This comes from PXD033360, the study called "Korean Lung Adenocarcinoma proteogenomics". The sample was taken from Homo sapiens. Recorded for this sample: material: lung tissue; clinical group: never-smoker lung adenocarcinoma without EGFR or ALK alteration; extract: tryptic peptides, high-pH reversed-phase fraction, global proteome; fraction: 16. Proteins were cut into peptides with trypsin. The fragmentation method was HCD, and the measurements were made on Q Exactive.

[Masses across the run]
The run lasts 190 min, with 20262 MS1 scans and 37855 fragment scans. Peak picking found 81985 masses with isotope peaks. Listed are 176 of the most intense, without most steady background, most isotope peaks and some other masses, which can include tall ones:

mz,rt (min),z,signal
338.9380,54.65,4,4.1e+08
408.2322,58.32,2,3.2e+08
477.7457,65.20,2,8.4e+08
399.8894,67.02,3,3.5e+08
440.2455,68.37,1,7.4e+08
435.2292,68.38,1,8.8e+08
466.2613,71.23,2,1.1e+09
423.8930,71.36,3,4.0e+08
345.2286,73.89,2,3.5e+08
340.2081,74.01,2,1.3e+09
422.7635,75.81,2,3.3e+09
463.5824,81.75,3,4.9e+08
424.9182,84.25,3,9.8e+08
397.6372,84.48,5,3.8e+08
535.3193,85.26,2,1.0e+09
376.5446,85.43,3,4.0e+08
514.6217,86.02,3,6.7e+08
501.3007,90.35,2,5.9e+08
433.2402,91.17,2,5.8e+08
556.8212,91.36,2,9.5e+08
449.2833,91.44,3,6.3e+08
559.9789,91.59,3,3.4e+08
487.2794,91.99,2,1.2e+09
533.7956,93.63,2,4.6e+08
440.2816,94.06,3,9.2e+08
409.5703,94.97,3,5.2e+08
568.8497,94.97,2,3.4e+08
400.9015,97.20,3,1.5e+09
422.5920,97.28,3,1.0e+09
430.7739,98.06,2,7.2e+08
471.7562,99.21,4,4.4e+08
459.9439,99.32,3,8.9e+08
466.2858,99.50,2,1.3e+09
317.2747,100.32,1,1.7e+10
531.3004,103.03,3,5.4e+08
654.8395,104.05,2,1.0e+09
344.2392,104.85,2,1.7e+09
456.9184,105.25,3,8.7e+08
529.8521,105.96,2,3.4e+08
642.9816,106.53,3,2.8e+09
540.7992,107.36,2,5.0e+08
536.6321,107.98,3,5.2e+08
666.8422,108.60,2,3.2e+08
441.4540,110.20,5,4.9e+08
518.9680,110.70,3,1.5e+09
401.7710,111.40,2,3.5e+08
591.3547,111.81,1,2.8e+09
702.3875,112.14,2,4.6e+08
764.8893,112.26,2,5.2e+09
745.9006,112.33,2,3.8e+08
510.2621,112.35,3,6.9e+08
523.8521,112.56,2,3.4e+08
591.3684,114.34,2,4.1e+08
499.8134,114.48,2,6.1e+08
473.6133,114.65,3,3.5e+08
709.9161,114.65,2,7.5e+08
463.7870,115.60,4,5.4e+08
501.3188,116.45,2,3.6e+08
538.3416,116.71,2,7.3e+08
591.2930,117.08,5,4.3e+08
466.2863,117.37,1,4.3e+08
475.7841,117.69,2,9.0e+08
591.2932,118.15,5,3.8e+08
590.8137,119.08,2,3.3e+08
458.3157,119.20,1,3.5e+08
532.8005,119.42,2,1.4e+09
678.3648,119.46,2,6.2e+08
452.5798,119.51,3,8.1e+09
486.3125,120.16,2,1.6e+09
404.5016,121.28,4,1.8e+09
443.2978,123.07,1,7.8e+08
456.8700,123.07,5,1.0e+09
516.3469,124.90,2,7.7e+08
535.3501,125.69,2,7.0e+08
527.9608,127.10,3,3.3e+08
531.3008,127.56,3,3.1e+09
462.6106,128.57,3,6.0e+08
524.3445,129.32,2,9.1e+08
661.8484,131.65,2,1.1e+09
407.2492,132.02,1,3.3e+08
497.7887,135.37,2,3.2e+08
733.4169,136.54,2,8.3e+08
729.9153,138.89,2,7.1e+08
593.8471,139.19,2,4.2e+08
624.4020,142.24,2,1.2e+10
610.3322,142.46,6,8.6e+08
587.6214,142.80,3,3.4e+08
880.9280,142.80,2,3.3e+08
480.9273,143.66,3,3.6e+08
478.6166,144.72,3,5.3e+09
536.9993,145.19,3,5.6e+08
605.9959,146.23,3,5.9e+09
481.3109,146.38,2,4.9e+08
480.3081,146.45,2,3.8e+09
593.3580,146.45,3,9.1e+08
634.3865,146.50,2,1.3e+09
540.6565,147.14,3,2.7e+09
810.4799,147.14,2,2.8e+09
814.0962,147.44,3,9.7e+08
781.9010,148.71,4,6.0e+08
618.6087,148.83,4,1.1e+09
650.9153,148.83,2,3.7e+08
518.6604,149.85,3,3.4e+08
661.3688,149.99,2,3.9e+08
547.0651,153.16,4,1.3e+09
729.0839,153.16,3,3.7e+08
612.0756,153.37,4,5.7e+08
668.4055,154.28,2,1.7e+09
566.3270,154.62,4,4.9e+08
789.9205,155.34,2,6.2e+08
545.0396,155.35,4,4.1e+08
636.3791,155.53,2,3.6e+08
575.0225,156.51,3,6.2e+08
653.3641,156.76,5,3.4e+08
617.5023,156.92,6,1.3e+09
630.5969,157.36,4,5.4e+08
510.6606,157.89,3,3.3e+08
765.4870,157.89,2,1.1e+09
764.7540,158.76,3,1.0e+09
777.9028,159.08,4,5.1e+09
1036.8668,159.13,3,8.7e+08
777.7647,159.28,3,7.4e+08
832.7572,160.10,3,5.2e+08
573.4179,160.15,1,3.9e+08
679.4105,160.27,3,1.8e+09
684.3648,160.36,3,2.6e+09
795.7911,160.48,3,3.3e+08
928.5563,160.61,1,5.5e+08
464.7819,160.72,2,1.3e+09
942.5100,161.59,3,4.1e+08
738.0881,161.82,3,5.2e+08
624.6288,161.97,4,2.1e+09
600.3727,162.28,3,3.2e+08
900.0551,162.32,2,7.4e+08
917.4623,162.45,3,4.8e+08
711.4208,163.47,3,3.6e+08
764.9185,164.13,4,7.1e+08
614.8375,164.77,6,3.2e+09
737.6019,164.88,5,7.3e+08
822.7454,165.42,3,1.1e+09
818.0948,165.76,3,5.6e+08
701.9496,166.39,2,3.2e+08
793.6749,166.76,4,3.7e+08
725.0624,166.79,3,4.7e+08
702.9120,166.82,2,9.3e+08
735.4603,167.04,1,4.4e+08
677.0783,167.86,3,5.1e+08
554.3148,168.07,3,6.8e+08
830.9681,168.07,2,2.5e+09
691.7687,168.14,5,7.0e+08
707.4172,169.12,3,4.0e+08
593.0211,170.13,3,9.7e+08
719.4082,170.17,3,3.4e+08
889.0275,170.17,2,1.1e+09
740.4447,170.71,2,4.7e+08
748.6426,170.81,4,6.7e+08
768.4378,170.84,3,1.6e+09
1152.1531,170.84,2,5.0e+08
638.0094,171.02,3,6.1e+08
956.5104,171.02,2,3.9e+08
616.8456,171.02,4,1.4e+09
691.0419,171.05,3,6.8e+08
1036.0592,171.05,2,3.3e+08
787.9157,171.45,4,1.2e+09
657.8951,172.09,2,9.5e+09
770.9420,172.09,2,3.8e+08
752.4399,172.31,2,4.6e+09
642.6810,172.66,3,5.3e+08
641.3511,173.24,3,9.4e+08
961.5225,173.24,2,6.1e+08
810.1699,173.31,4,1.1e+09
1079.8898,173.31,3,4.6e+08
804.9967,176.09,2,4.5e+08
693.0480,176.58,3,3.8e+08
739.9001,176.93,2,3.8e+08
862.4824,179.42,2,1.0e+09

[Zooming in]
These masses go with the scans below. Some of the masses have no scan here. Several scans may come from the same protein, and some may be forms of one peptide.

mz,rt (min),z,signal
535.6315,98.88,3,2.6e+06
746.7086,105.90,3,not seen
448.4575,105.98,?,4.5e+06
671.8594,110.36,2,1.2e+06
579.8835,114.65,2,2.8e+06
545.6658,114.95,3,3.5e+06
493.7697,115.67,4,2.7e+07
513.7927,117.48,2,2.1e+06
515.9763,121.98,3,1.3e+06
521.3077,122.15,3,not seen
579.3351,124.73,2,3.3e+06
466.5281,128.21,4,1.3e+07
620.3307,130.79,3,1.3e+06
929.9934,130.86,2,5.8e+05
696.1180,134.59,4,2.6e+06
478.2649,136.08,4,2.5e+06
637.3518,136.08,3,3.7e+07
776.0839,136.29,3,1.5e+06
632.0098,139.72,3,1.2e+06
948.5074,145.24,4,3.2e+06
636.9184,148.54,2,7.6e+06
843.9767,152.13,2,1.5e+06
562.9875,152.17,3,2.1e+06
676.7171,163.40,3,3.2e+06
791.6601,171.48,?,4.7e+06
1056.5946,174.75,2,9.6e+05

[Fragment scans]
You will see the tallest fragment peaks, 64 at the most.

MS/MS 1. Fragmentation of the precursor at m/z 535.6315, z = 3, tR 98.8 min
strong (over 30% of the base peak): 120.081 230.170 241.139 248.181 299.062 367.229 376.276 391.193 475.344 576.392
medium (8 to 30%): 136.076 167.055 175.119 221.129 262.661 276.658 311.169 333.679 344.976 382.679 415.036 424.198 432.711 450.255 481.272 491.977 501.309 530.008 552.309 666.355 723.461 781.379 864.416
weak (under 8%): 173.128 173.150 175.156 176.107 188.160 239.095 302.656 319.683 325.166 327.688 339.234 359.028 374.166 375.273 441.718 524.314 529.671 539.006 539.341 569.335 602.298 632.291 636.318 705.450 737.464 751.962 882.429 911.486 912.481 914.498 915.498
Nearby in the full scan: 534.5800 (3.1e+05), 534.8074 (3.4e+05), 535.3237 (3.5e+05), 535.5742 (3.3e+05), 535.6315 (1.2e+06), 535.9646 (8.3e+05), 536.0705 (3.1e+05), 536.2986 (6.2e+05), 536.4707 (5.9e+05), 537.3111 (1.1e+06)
Top hit: [+229.1629]-HNANDTFTVK[+229.1629]
Reliability: near certain
From: Filamin-B (FLNB, O75369)
Marked peaks: 120.08 is F immonium; 230.17 is intact tag; 241.14 is b2²⁺; 276.66 is b3²⁺; 325.17 is b4-NH3²⁺; 333.68 is b4²⁺; 339.23 is a1; 367.23 is b1; 376.28 is y1; 382.68 is b5-NH3²⁺; 391.19 is b5²⁺; 432.71 is b6-H2O²⁺; 441.72 is b6²⁺; 475.34 is y2; 481.27 is b2; 524.31 is a3; 552.31 is b3; 576.39 is y3; 666.36 is b4; 705.45 is y4-H2O; 723.46 is y4; 781.38 is b5; 864.42 is b6-H2O; 882.43 is b6

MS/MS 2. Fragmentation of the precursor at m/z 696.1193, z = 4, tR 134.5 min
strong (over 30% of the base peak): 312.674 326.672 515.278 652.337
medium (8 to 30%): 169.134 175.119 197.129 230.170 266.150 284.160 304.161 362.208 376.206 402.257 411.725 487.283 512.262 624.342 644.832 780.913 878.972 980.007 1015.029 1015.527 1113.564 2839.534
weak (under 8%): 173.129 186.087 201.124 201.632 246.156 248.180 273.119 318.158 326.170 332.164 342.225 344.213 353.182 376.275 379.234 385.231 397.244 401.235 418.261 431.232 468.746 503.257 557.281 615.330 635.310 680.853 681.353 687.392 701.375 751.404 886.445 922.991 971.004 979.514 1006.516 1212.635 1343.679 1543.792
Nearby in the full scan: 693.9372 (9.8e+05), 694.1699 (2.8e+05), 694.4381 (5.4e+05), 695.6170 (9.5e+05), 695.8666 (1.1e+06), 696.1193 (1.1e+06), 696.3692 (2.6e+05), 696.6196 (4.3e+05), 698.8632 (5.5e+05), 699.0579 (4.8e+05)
Top hit: [+229.1629]-NGNHVANSPVSIMVVQSEIGDARR at M+2
Reliability: near certain
From: Filamin-B (FLNB, O75369)
Marked peaks: 169.13 is int PV-CO; 173.13 is int SI-CO; 175.12 is y1; 186.09 is int AN; 197.13 is int PV; 201.12 is int SI; 201.63 is y3²⁺; 230.17 is intact tag; 266.15 is int SPV-H2O; 273.12 is int ANS; 284.16 is int SPV; 318.16 is b4-NH3²⁺; 326.67 is b4²⁺; 332.16 is int SIM; 344.21 is b1; 376.21 is b5²⁺; 385.23 is y3-NH3; 397.24 is int PVSI; 401.24 is b2; 402.26 is y3; 411.73 is b6²⁺; 431.23 is int VSIM; 468.75 is b7²⁺; 487.28 is a3; 503.26 is b8-H2O²⁺; 512.26 is b8²⁺; 515.28 is b3; 557.28 is y5-NH3; 615.33 is y11²⁺; 624.34 is a4; 635.31 is b4-NH3; 644.83 is b11-H2O²⁺; 652.34 is b4; 680.85 is y12²⁺; 681.35 is y12²⁺ M+1; 687.39 is y6; 701.38 is b12-H2O²⁺; 751.40 is b5; 780.91 is y14²⁺; 878.97 is y16²⁺; 886.45 is y8-NH3; 971.00 is y18-NH3²⁺; 979.51 is y18²⁺; 1006.52 is y19-NH3²⁺; 1015.03 is y19²⁺; 1015.53 is y19²⁺ M+1; 1113.56 is y10-NH3; 1212.64 is y11-NH3; 1343.68 is y12-NH3; 1543.79 is y14-NH3

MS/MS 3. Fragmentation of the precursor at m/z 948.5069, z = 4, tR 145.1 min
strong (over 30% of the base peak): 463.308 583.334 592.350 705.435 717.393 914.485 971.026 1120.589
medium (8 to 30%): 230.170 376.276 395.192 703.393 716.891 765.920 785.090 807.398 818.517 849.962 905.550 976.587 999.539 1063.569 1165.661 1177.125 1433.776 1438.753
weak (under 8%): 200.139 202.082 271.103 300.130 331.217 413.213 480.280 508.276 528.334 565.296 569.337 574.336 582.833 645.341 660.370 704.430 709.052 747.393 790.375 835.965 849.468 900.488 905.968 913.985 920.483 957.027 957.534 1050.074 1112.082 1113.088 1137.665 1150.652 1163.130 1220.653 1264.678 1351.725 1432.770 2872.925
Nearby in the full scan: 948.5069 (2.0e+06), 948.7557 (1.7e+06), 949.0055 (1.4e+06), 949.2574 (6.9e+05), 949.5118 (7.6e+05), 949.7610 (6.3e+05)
Top hit: [+229.1629]-TGQEYK[+229.1629]PGNPPAEIGQNISSNSSASILESK[+229.1629]
Reliability: near certain
From: Bifunctional glutamate/proline--tRNA ligase (EPRS1, P07814)
Marked peaks: 202.08 is int SN; 230.17 is intact tag; 300.13 is int GQN; 331.22 is b1; 376.28 is y1; 395.19 is int PPAE; 413.21 is int IGQN; 463.31 is y2; 480.28 is y7-NH3²⁺; 508.28 is int PPAEI; 565.30 is int PPAEIG; 574.34 is y3-H2O; 583.33 is b6²⁺; 592.35 is y3; 645.34 is b4; 660.37 is b8²⁺; 705.44 is y4; 717.39 is b9²⁺; 765.92 is b10²⁺; 818.52 is y5; 849.96 is b12²⁺; 905.55 is y6; 905.97 is b13-NH3²⁺; 914.49 is b13²⁺; 971.03 is b14²⁺; 976.59 is y7; 999.54 is b15²⁺; 1063.57 is b16²⁺; 1112.08 is b17-NH3²⁺; 1120.59 is b17²⁺; 1137.67 is a6; 1150.65 is y9; 1165.66 is b6; 1177.13 is b18²⁺; 1220.65 is b19²⁺; 1351.73 is y11; 1433.78 is b9; 1438.75 is y12

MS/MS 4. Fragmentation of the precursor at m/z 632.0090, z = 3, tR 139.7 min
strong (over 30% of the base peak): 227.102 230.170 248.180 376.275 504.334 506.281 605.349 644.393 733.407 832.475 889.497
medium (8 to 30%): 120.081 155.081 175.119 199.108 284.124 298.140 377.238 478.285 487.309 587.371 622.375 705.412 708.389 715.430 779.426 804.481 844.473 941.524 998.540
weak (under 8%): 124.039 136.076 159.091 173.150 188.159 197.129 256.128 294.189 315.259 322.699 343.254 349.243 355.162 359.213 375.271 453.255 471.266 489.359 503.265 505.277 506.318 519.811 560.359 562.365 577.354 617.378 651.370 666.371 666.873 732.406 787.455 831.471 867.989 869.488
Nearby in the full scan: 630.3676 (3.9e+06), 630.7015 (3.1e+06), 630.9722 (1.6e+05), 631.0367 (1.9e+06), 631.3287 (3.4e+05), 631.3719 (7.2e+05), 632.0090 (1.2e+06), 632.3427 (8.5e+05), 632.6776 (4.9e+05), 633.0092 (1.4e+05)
Top hit: [+229.1629]-FEVQVGPEAGM[+15.9949]QK[+229.1629]
Reliability: near certain
From: Filamin-B (FLNB, O75369)
Marked peaks: 120.08 is F immonium; 155.08 is int GP; 199.11 is int PE-CO; 227.10 is int PE; 230.17 is intact tag; 284.12 is int GPE; 298.14 is int PEA; 349.24 is a1; 355.16 is int GPEA; 376.28 is y1; 377.24 is b1; 471.27 is y7-CH4SO²⁺; 478.29 is a2; 487.31 is y2-NH3; 503.27 is y7²⁺; 504.33 is y2; 506.28 is b2; 577.35 is a3; 587.37 is y3-CH4SO; 605.35 is b3; 644.39 is y4-CH4SO; 651.37 is y3; 705.41 is a4; 708.39 is y4; 715.43 is y5-CH4SO; 733.41 is b4; 779.43 is y5; 804.48 is a5; 832.48 is b5; 844.47 is y6-CH4SO; 889.50 is b6; 941.52 is y7-CH4SO; 998.54 is y8-CH4SO

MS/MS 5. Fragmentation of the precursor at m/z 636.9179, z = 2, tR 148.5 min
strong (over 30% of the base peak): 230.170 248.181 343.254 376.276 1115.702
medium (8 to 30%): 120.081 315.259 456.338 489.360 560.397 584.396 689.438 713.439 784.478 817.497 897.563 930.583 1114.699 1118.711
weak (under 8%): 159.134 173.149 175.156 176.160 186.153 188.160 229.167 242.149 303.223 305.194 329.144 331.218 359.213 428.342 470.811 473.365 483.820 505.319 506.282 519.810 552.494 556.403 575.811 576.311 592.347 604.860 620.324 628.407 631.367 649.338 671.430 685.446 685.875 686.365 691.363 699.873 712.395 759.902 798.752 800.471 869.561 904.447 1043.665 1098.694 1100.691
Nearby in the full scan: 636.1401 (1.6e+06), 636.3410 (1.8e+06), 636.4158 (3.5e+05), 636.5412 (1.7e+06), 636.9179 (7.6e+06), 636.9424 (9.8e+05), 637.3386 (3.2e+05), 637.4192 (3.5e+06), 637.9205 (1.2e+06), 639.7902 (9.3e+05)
Top hit: [+229.1629]-LLQEALK[+229.1629]
Reliability: near certain
From: Surfeit locus protein 6 (SURF6, O75683)
Marked peaks: 230.17 is intact tag; 242.15 is int LQ; 315.26 is a1; 329.14 is int QEA; 343.25 is b1; 376.28 is y1; 428.34 is a2; 456.34 is b2; 489.36 is y2; 556.40 is a3; 560.40 is y3; 584.40 is b3; 628.41 is p-NH3²⁺; 671.43 is y4-H2O; 685.45 is a4; 689.44 is y4; 713.44 is b4; 784.48 is b5; 800.47 is y5-NH3; 817.50 is y5; 869.56 is a6; 897.56 is b6; 930.58 is y6

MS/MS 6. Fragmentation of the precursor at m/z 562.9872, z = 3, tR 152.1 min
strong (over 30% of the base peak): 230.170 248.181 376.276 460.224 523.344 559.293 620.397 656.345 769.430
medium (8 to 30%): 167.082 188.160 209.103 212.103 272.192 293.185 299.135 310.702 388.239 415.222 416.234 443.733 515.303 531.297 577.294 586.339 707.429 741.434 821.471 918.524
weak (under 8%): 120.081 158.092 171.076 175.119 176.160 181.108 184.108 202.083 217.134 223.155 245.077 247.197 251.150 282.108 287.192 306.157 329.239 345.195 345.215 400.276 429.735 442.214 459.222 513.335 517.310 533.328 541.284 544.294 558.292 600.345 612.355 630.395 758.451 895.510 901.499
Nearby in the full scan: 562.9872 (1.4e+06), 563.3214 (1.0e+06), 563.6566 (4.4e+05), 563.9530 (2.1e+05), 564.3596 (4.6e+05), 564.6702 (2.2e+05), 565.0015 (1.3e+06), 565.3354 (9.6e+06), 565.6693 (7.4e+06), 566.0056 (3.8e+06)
Top hit: [+229.1629]-DDVPIPNSPFK[+229.1629]
Reliability: near certain
From: Filamin-B (FLNB, O75369)
Marked peaks: 120.08 is F immonium; 184.11 is int PN-CO; 202.08 is int NS; 212.10 is int PN; 230.17 is intact tag; 299.14 is int PNS; 310.70 is y3²⁺; 345.20 is b1; 345.22 is y4-H2O²⁺; 376.28 is y1; 442.21 is b2-H2O; 460.22 is b2; 523.34 is y2; 531.30 is a3; 541.28 is b3-H2O; 559.29 is b3; 620.40 is y3; 656.35 is b4; 707.43 is y4; 741.43 is a5; 769.43 is b5; 821.47 is y5; 901.50 is y6-NH3; 918.52 is y6

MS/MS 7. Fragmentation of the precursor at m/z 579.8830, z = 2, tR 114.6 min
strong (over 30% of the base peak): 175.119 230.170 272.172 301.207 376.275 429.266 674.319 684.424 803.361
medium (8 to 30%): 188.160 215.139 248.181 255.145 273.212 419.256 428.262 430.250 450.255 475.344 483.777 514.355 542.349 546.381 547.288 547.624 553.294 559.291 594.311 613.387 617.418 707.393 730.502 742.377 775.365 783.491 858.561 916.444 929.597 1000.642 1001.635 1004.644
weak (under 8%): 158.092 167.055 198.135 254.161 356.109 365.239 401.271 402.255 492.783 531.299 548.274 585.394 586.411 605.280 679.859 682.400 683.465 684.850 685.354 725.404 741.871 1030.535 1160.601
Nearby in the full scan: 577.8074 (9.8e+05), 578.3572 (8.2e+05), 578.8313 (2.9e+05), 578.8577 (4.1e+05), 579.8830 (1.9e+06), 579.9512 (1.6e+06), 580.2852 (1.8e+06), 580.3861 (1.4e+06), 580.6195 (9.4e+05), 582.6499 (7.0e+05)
Top hit: [+229.1629]-AQLAAVK[+229.1629]
Reliability: near certain
From: HEAT repeat-containing protein 5A (HEATR5A, Q86XA9)
Marked peaks: 230.17 is intact tag; 273.21 is a1; 301.21 is b1; 376.28 is y1; 401.27 is a2; 429.27 is b2; 475.34 is y2; 514.36 is a3; 542.35 is b3; 546.38 is y3; 585.39 is a4; 613.39 is b4; 617.42 is y4; 684.42 is b5; 730.50 is y5; 783.49 is b6; 858.56 is y6

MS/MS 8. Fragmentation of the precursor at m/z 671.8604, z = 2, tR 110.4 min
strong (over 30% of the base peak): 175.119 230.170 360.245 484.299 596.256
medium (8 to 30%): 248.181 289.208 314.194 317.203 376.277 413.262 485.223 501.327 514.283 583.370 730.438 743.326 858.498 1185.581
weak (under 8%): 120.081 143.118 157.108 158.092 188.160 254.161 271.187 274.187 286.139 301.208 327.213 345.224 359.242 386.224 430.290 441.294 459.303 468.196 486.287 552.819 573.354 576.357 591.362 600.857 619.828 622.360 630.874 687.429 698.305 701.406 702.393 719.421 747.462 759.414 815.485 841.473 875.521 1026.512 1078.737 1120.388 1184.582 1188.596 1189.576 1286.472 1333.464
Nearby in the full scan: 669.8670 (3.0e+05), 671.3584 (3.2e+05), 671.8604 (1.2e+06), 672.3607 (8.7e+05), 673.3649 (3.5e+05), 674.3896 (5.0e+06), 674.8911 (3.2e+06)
Top hit: [+229.1629]-SC[+47.9847]QFVAVRR
Reliability: very likely
From: Bifunctional glutamate/proline--tRNA ligase (EPRS1, P07814)
Marked peaks: 120.08 is F immonium; 157.11 is y1-H2O; 158.09 is y1-NH3; 175.12 is y1; 230.17 is intact tag; 289.21 is a1; 314.19 is y2-NH3; 317.20 is b1; 327.21 is int AVR; 413.26 is y3-NH3; 430.29 is y3; 468.20 is b2; 484.30 is y4-NH3; 501.33 is y4; 583.37 is y5-NH3; 596.26 is b3; 730.44 is y6-NH3; 743.33 is b4; 747.46 is y6; 858.50 is y7-NH3; 875.52 is y7; 1026.51 is y8

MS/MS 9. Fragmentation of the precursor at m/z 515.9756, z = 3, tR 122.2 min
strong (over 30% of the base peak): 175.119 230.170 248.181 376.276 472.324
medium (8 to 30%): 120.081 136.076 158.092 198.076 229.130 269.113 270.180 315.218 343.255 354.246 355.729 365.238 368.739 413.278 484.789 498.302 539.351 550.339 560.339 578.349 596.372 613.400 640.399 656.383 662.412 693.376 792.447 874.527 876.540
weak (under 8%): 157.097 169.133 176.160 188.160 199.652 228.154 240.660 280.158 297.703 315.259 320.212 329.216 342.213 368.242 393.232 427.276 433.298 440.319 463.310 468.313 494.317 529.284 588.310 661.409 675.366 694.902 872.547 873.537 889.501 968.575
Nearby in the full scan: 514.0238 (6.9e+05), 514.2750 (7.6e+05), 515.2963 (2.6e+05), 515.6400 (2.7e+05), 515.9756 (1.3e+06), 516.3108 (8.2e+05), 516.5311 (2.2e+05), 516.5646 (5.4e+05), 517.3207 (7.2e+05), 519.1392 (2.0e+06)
Top hit: [+229.1629]-RVATPVDW[+15.9949]K[+229.1629]
Reliability: very likely
From: Peroxiredoxin-6 (PRDX6, P30041)
Marked peaks: 230.17 is intact tag; 270.18 is b3-NH3²⁺; 320.21 is b4-H2O²⁺; 329.22 is b4²⁺; 368.74 is b5-H2O²⁺; 376.28 is y1; 427.28 is b6²⁺; 468.31 is b2-NH3; 484.79 is b7²⁺; 539.35 is b3-NH3; 560.34 is y2-H2O; 578.35 is y2; 640.40 is b4-NH3; 675.37 is y3-H2O; 693.38 is y3; 792.45 is y4; 889.50 is y5; 968.58 is b7

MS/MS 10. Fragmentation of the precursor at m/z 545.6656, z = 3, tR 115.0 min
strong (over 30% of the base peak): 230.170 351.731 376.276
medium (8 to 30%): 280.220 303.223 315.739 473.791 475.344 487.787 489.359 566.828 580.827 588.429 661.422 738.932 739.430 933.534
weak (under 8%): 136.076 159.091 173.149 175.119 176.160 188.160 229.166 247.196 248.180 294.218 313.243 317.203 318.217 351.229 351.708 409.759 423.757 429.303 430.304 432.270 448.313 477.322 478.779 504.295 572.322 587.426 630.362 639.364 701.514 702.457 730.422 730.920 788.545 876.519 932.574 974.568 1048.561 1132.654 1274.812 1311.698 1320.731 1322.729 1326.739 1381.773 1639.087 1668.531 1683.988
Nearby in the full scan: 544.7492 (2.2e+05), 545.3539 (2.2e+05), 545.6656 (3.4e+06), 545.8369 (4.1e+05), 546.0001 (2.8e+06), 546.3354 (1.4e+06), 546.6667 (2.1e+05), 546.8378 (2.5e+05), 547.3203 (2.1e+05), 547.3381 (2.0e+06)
Top hit: [+229.1629]-K[+229.1629]N[+0.9840]GSQWVK[+229.1629]
Reliability: near certain
From: Actin-related protein 2/3 complex subunit 1A (ARPC1A, Q92747)
Marked peaks: 159.09 is W immonium; 230.17 is intact tag; 294.22 is b1²⁺; 351.73 is b2²⁺; 376.28 is y1; 423.76 is b4²⁺; 475.34 is y2; 478.78 is b5-H2O²⁺; 487.79 is b5²⁺; 580.83 is b6²⁺; 587.43 is b1; 630.36 is b7²⁺; 661.42 is y3; 702.46 is b2; 876.52 is y5; 933.53 is y6; 974.57 is b5; 1048.56 is y7

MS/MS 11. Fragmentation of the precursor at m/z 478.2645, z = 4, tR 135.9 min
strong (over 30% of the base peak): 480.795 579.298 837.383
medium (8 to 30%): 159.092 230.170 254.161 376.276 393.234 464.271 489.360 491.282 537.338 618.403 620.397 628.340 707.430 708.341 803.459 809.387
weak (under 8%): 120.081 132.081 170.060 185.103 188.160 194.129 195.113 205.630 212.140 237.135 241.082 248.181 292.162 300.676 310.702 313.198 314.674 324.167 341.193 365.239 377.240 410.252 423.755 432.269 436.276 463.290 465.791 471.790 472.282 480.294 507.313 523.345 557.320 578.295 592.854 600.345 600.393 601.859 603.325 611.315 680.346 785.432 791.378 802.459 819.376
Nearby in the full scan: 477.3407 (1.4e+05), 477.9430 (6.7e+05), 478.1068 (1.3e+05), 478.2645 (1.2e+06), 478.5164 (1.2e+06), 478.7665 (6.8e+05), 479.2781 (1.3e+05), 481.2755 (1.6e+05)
Top hit: [+229.1629]-YADEEIPRSPFK[+229.1629]
Reliability: near certain
From: Filamin-B (FLNB, O75369)
Marked peaks: 120.08 is F immonium; 230.17 is intact tag; 254.16 is int PR; 310.70 is y3²⁺; 341.19 is int PRS; 365.24 is a1; 376.28 is y1; 393.23 is b1; 423.76 is y5-NH3²⁺; 432.27 is y5²⁺; 436.28 is a2; 464.27 is b2; 471.79 is y6-H2O²⁺; 472.28 is y6-NH3²⁺; 480.80 is y6²⁺; 523.35 is y2; 537.34 is y7²⁺; 579.30 is b3; 592.85 is y8-H2O²⁺; 601.86 is y8²⁺; 620.40 is y3; 680.35 is a4; 707.43 is y4; 708.34 is b4; 809.39 is a5; 819.38 is b5-H2O; 837.38 is b5

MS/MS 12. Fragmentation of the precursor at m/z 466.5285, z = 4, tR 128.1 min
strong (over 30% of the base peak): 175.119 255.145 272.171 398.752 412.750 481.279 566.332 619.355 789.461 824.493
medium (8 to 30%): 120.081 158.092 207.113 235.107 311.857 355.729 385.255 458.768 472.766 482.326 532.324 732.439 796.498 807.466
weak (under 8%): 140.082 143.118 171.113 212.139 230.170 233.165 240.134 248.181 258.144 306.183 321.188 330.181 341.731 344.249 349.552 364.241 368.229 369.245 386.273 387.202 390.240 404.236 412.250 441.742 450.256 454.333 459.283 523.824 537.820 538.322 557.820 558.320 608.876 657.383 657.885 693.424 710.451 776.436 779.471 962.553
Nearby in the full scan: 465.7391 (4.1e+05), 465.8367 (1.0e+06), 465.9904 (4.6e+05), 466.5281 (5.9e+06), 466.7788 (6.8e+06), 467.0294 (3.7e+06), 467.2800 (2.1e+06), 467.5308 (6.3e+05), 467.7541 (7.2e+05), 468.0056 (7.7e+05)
Top hit: [+229.1629]-RLPNNHIGISFIPR
Reliability: near certain
From: Filamin-B (FLNB, O75369)
Marked peaks: 120.08 is F immonium; 143.12 is int IG-CO; 158.09 is y1-NH3; 171.11 is int IG; 175.12 is y1; 207.11 is int SF-CO; 230.17 is intact tag; 235.11 is int SF; 240.13 is int GIS-H2O; 255.15 is y2-NH3; 258.14 is int GIS; 272.17 is y2; 321.19 is b6³⁺; 355.73 is b4²⁺; 368.23 is y3-NH3; 385.26 is y3; 386.27 is b1; 404.24 is b5-NH3²⁺; 412.75 is b5²⁺; 472.77 is b6-NH3²⁺; 481.28 is b6²⁺; 482.33 is b2-NH3; 532.32 is y4; 537.82 is b7²⁺; 538.32 is b7²⁺ M+1; 557.82 is b8-NH3²⁺; 558.32 is b8-NH3²⁺ M+1; 566.33 is b8²⁺; 619.36 is y5; 657.38 is b10-H2O²⁺; 657.89 is b10-H2O²⁺ M+1; 693.42 is b4-NH3; 710.45 is b4; 732.44 is y6; 789.46 is y7; 796.50 is a5; 807.47 is b5-NH3; 824.49 is b5

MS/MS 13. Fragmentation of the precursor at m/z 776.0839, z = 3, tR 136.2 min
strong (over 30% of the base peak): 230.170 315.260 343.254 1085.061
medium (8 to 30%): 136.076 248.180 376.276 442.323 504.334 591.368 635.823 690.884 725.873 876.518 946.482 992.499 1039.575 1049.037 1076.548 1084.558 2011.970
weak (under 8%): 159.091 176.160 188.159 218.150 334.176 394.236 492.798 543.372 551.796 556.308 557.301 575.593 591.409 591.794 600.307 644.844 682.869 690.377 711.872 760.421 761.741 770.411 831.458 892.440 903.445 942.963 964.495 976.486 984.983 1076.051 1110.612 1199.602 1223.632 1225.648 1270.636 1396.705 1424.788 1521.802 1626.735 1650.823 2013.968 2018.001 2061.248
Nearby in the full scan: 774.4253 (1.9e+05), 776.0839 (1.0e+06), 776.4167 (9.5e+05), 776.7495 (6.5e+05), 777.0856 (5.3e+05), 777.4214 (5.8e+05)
Top hit: [+229.1629]-IVTC[+57.0215]GADRNAYVWSQK[+229.1629]
Reliability: near certain
From: Actin-related protein 2/3 complex subunit 1A (ARPC1A, Q92747)
Marked peaks: 136.08 is Y immonium; 159.09 is W immonium; 230.17 is intact tag; 315.26 is a1; 334.18 is int AYV; 343.25 is b1; 376.28 is y1; 442.32 is b2; 504.33 is y2; 543.37 is b3; 551.80 is b8²⁺; 591.37 is y3; 600.31 is b9-NH3²⁺; 635.82 is b10-NH3²⁺; 690.88 is y9²⁺; 725.87 is b11²⁺; 760.42 is b5; 770.41 is p-NH3³⁺; 831.46 is b6; 876.52 is y5; 892.44 is y13²⁺; 903.45 is b14-NH3²⁺; 942.96 is y14²⁺; 946.48 is b7; 992.50 is y15²⁺; 1039.58 is y6; 1110.61 is y7; 1199.60 is b9-NH3; 1270.64 is b10-NH3

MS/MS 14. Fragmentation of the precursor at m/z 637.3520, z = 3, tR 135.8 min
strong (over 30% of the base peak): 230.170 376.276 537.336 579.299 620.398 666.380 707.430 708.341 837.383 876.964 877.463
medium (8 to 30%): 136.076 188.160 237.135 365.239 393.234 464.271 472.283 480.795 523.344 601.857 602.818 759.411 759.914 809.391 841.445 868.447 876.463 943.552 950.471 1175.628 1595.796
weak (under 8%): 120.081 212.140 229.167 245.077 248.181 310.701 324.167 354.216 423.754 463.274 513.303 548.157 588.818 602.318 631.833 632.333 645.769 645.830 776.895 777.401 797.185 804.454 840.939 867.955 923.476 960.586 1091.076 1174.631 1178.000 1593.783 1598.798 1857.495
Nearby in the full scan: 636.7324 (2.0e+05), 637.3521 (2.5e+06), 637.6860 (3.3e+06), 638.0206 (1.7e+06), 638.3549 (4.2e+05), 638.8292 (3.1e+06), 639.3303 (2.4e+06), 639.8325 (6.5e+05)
The same neutral mass as scan 11, at another charge and at about the same time. Shared peaks include that scan's y1, y2, y3, y3²⁺, y4, y6²⁺, y7²⁺ and y8²⁺.
Top hit: [+229.1629]-YADEEIPRSPFK[+229.1629]
Reliability: near certain
From: Filamin-B (FLNB, O75369)
Marked peaks: 120.08 is F immonium; 136.08 is Y immonium; 230.17 is intact tag; 245.08 is int DE; 310.70 is y3²⁺; 354.22 is y4²⁺; 365.24 is a1; 376.28 is y1; 393.23 is b1; 423.75 is y5-NH3²⁺; 464.27 is b2; 472.28 is y6-NH3²⁺; 480.80 is y6²⁺; 523.34 is y2; 537.34 is y7²⁺; 579.30 is b3; 601.86 is y8²⁺; 602.32 is b8²⁺; 620.40 is y3; 645.83 is b9²⁺; 666.38 is y9²⁺; 707.43 is y4; 708.34 is b4; 759.41 is y11²⁺; 759.91 is y11²⁺ M+1; 809.39 is a5; 837.38 is b5; 943.55 is y6-NH3; 950.47 is b6; 960.59 is y6

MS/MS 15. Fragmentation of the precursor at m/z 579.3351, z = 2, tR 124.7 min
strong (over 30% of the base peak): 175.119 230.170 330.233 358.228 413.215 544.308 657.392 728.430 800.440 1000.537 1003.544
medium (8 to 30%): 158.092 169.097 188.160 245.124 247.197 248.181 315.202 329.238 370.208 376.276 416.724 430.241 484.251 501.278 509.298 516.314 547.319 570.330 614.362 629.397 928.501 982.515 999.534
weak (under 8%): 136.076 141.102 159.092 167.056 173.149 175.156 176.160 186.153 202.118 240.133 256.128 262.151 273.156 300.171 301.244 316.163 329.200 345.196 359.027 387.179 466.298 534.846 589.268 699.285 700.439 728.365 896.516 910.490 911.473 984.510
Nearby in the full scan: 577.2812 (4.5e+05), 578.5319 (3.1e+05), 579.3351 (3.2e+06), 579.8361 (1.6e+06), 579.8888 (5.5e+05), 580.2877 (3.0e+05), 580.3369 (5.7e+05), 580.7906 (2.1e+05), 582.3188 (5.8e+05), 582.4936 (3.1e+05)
Top hit: [+229.1629]-QWLAPASR
Reliability: near certain
From: Tight junction protein ZO-3 (TJP3, O95049)
Marked peaks: 141.10 is int AP-CO; 158.09 is y1-NH3; 159.09 is W immonium; 169.10 is int AP; 175.12 is y1; 230.17 is intact tag; 240.13 is int APA; 245.12 is y2-NH3; 256.13 is int PAS; 262.15 is y2; 300.17 is int WL; 316.16 is y3-NH3; 330.23 is a1; 358.23 is b1; 413.22 is y4-NH3; 430.24 is y4; 484.25 is y5-NH3; 501.28 is y5; 516.31 is a2; 544.31 is b2; 570.33 is p-H2O²⁺; 614.36 is y6; 629.40 is a3; 657.39 is b3; 700.44 is a4; 728.43 is b4; 800.44 is y7; 896.52 is b6

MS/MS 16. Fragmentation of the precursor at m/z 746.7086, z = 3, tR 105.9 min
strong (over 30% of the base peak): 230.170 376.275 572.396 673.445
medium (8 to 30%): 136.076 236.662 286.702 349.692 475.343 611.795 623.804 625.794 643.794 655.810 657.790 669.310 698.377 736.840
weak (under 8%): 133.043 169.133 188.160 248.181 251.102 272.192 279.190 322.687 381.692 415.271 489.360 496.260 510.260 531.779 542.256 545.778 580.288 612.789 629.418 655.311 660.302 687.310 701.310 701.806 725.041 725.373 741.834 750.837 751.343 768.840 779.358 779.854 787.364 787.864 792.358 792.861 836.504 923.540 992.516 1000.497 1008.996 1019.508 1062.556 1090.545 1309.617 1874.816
Top hit: [+229.1629]-NRM[+15.9949]DGTYAC[+57.0215]SYTPVK[+229.1629] at M+1
Reliability: near certain
From: Filamin-B (FLNB, O75369)
Marked peaks: 133.04 is C(cam) immonium; 136.08 is Y immonium; 230.17 is intact tag; 251.10 is int SY; 286.70 is y3²⁺; 376.28 is y1; 381.69 is b4²⁺; 475.34 is y2; 542.26 is b7²⁺; 572.40 is y3; 657.79 is b9²⁺; 673.45 is y4; 698.38 is b4-CH4SO; 701.31 is b10²⁺; 701.81 is b10²⁺ M+1; 725.04 is p-CH4SO³⁺; 725.37 is p-CH4SO³⁺ M+1; 836.50 is y5; 923.54 is y6; 1019.51 is b7-CH4SO; 1090.55 is b8-CH4SO

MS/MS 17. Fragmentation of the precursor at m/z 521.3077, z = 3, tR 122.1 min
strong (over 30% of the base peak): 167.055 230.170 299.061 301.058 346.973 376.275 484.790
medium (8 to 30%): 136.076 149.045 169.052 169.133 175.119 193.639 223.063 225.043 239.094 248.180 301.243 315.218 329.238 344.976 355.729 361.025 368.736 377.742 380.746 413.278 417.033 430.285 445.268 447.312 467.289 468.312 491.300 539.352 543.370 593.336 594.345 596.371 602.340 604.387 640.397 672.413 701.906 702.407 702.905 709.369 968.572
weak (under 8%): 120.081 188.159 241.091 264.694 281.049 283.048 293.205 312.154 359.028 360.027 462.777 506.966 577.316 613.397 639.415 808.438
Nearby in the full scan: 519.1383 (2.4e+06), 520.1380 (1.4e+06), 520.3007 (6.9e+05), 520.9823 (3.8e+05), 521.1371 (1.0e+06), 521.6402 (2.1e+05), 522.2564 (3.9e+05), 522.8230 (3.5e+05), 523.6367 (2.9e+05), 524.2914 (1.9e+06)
Against scan 9, this peptide measures about 16.00 Da heavier. The peaks in common include that scan's b7, b7²⁺ and y1. Moved by the same mass: that scan's y2 to 594.35, y3 to 709.37, y4 to 808.44.
Top hit: [+229.1629]-RVATPVDW[+31.9898]K[+229.1629]
Reliability: very likely
From: Peroxiredoxin-6 (PRDX6, P30041)
Marked peaks: 193.64 is b1²⁺; 230.17 is intact tag; 312.15 is int PVD; 368.74 is b5-H2O²⁺; 376.28 is y1; 377.74 is b5²⁺; 468.31 is b2-NH3; 484.79 is b7²⁺; 539.35 is b3-NH3; 577.32 is y2-NH3; 594.35 is y2; 639.42 is b4-H2O; 640.40 is b4-NH3; 709.37 is y3; 808.44 is y4; 968.57 is b7

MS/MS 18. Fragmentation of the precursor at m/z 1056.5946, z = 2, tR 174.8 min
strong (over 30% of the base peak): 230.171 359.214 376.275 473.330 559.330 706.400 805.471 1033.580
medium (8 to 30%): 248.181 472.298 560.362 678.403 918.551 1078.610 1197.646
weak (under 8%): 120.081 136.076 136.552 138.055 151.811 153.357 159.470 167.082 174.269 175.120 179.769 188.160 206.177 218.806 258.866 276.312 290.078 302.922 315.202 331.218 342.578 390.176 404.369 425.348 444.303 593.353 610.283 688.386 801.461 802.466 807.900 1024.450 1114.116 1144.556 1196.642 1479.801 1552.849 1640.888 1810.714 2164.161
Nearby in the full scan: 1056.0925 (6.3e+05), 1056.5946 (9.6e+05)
Top hit: [+229.1629]-ELSFVLDYINQSPK[+229.1629] at M+1
Reliability: near certain
From: WD repeat-containing protein 75 (WDR75, Q8IWA0)
Marked peaks: 120.08 is F immonium; 136.08 is Y immonium; 230.17 is intact tag; 331.22 is a1; 359.21 is b1; 376.28 is y1; 444.30 is a2; 472.30 is b2; 473.33 is y2; 559.33 is b3; 560.36 is y3; 678.40 is a4; 688.39 is b4-H2O; 706.40 is b4; 802.47 is y5; 805.47 is b5; 918.55 is b6; 1033.58 is b7; 1078.61 is y7; 1196.64 is b8; 1197.65 is b8 M+1; 1552.85 is y11

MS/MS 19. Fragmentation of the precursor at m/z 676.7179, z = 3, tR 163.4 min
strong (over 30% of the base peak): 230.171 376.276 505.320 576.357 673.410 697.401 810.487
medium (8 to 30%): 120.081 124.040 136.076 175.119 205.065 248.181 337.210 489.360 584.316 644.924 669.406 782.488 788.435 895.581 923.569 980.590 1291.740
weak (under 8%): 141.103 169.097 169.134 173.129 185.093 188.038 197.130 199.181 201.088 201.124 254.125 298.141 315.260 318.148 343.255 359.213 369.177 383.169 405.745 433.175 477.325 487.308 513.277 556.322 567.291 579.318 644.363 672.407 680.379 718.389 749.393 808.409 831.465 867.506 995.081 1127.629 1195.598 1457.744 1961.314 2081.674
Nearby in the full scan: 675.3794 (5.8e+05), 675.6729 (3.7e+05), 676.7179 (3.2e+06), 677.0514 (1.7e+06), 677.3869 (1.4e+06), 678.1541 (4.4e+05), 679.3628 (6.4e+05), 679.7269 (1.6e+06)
Top hit: NRELAILLGM[+15.9949]LDPAEK[+229.1629]
Reliability: near certain
From: Peroxiredoxin-6 (PRDX6, P30041)
Marked peaks: 141.10 is int PA-CO; 169.10 is int PA; 201.09 is int AE; 205.07 is int GM[+15.9949]; 230.17 is intact tag; 254.13 is b2-NH3; 298.14 is int PAE; 318.15 is int LGM[+15.9949]; 337.21 is y4²⁺; 376.28 is y1; 383.17 is b3-NH3; 405.75 is b7²⁺; 433.18 is int GM[+15.9949]LD; 487.31 is y2-H2O; 505.32 is y2; 513.28 is b4; 556.32 is a5; 567.29 is b5-NH3; 576.36 is y3; 584.32 is b5; 669.41 is a6; 673.41 is y4; 680.38 is b6-NH3; 697.40 is b6; 718.39 is b13-NH3²⁺; 782.49 is a7; 788.44 is y5; 810.49 is b7; 923.57 is b8; 980.59 is b9; 1127.63 is b10; 1291.74 is b12-CH4SO

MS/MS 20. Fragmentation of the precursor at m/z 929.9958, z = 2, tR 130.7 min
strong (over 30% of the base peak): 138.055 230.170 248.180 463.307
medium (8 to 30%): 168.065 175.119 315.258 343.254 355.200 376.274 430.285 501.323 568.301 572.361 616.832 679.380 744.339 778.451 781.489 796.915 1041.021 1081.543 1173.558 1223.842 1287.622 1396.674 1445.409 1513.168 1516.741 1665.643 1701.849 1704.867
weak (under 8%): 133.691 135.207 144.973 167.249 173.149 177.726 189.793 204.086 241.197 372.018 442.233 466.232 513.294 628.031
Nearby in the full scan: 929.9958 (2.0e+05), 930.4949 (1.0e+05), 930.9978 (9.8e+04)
Top hit: [+229.1629]-LSAASGYSDVTDSK[+229.1629]
Reliability: near certain
From: Putative postmeiotic segregation increased 2-like protein 11 (PMS2P11, Q13670)
Marked peaks: 230.17 is intact tag; 315.26 is a1; 343.25 is b1; 376.27 is y1; 430.29 is b2; 463.31 is y2; 501.32 is b3; 572.36 is b4; 679.38 is y4; 778.45 is y5; 1081.54 is b9; 1287.62 is y10; 1396.67 is b12; 1516.74 is y13

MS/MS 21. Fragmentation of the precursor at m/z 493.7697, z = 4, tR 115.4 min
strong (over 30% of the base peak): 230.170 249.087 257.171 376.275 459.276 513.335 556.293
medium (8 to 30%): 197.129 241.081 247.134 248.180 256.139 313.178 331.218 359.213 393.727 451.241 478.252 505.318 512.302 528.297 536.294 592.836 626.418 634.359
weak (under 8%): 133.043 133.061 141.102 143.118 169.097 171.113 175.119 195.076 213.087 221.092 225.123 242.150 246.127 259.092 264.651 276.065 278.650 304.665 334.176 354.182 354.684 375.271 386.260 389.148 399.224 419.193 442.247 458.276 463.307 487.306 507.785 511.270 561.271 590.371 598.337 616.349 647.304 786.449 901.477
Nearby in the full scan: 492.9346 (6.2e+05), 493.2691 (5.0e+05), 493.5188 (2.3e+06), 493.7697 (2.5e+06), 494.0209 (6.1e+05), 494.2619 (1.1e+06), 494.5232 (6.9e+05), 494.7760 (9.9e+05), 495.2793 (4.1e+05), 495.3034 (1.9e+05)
Top hit: [+229.1629]-EM[+15.9949]NPALGIDC[+57.0215]LHK[+229.1629]
Reliability: likely
Also possible: [+229.1629]-EMNP[+15.9949]ALGIDC[+57.0215]LHK[+229.1629], long shot
The peaks do not settle the modification site.
From: T-complex protein 1 subunit epsilon (CCT5, P48643)
Marked peaks under the best match: 133.04 is C(cam) immonium; 230.17 is intact tag; 242.15 is int ALG; 257.17 is y2²⁺; 331.22 is a1; 359.21 is b1; 376.28 is y1; 389.15 is int IDC[+57.0215]; 393.73 is y4²⁺; 399.22 is int LGID; 442.25 is b2-CH4SO; 451.24 is y5²⁺; 478.25 is a2; 507.79 is y6²⁺; 513.34 is y2; 536.29 is y7²⁺; 556.29 is b3-CH4SO; 592.84 is y8²⁺; 626.42 is y3; 786.45 is y4

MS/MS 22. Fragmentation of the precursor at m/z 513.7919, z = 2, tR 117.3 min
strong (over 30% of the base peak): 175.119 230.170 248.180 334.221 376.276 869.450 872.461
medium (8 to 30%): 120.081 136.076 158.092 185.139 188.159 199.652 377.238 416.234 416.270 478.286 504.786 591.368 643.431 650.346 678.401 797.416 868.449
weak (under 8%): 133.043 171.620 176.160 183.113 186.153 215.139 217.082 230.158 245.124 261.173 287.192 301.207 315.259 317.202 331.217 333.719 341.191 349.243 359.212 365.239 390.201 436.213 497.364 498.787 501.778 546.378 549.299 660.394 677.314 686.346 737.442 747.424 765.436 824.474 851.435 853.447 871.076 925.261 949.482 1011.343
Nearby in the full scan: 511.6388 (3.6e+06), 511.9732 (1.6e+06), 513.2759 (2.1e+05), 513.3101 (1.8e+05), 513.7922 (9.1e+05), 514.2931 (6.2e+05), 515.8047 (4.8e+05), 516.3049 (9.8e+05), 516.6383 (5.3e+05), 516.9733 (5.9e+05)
Top hit: [+229.1629]-FTLSSSR
Reliability: near certain
From: WD repeat-containing protein 75 (WDR75, Q8IWA0)
Marked peaks: 120.08 is F immonium; 158.09 is y1-NH3; 175.12 is y1; 230.17 is intact tag; 245.12 is y2-NH3; 349.24 is a1; 377.24 is b1; 436.21 is y4; 478.29 is b2; 504.79 is p-H2O²⁺; 549.30 is y5; 591.37 is b3; 650.35 is y6; 660.39 is b4-H2O; 678.40 is b4; 737.44 is a5; 747.42 is b5-H2O; 765.44 is b5

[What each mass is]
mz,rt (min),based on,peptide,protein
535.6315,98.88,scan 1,[+229.1629]-HNANDTFTVK[+229.1629],FLNB
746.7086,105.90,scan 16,[+229.1629]-NRM[+15.9949]DGTYAC[+57.0215]SYTPVK[+229.1629] at M+1,FLNB
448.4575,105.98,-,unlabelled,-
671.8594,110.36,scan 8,[+229.1629]-SC[+47.9847]QFVAVRR,EPRS1
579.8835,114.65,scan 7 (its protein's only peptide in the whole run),[+229.1629]-AQLAAVK[+229.1629],HEATR5A (rests on one peptide)
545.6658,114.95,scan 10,[+229.1629]-K[+229.1629]N[+0.9840]GSQWVK[+229.1629],ARPC1A
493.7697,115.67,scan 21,[+229.1629]-EM[+15.9949]NPALGIDC[+57.0215]LHK[+229.1629] (site uncertain),CCT5
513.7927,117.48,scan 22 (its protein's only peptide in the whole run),[+229.1629]-FTLSSSR,WDR75 (rests on one peptide)
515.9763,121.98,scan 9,[+229.1629]-RVATPVDW[+15.9949]K[+229.1629],PRDX6
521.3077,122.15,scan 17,[+229.1629]-RVATPVDW[+31.9898]K[+229.1629],PRDX6
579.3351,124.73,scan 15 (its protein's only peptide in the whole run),[+229.1629]-QWLAPASR,TJP3 (rests on one peptide)
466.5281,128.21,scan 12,[+229.1629]-RLPNNHIGISFIPR,FLNB
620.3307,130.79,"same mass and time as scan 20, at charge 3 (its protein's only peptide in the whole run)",[+229.1629]-LSAASGYSDVTDSK[+229.1629],PMS2P11 (rests on one peptide)
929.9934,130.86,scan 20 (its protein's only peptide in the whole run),[+229.1629]-LSAASGYSDVTDSK[+229.1629],PMS2P11 (rests on one peptide)
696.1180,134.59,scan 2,[+229.1629]-NGNHVANSPVSIMVVQSEIGDARR at M+2,FLNB
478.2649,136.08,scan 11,[+229.1629]-YADEEIPRSPFK[+229.1629],FLNB
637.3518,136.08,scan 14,[+229.1629]-YADEEIPRSPFK[+229.1629],FLNB
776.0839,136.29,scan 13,[+229.1629]-IVTC[+57.0215]GADRNAYVWSQK[+229.1629],ARPC1A
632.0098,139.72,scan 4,[+229.1629]-FEVQVGPEAGM[+15.9949]QK[+229.1629],FLNB
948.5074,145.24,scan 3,[+229.1629]-TGQEYK[+229.1629]PGNPPAEIGQNISSNSSASILESK[+229.1629],EPRS1
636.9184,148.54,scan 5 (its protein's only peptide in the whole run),[+229.1629]-LLQEALK[+229.1629],SURF6 (rests on one peptide)
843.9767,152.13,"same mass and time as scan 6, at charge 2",[+229.1629]-DDVPIPNSPFK[+229.1629],FLNB
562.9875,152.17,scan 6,[+229.1629]-DDVPIPNSPFK[+229.1629],FLNB
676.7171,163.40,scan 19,NRELAILLGM[+15.9949]LDPAEK[+229.1629],PRDX6
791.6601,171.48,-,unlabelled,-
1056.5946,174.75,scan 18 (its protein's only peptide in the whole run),[+229.1629]-ELSFVLDYINQSPK[+229.1629] at M+1,WDR75 (rests on one peptide)

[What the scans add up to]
- Scans 1, 2, 4, 6, 11, 12, 14 and 16: 7 peptides of Filamin-B (FLNB, O75369). These scans cover residues 539-551, 698-712, 801-810, 1309-1319, 1497-1508, 1956-1969 and 1981-2004 of its 2602 residues.
- Scans 3 and 8: 2 peptides of Bifunctional glutamate/proline--tRNA ligase (EPRS1, P07814). These scans cover residues 795-824 and 1376-1384 of its 1512 residues.
- Scans 9, 17 and 19: 2 peptides of Peroxiredoxin-6 (PRDX6, P30041). These scans cover residues 107-122 and 174-182 of its 224 residues.
- Scans 10 and 13: 2 peptides of Actin-related protein 2/3 complex subunit 1A (ARPC1A, Q92747). These scans cover residues 37-44 and 67-82 of its 370 residues.
- Scans 18 and 22: 2 peptides of WD repeat-containing protein 75 (WDR75, Q8IWA0). These scans cover residues 146-159 and 191-197 of its 830 residues.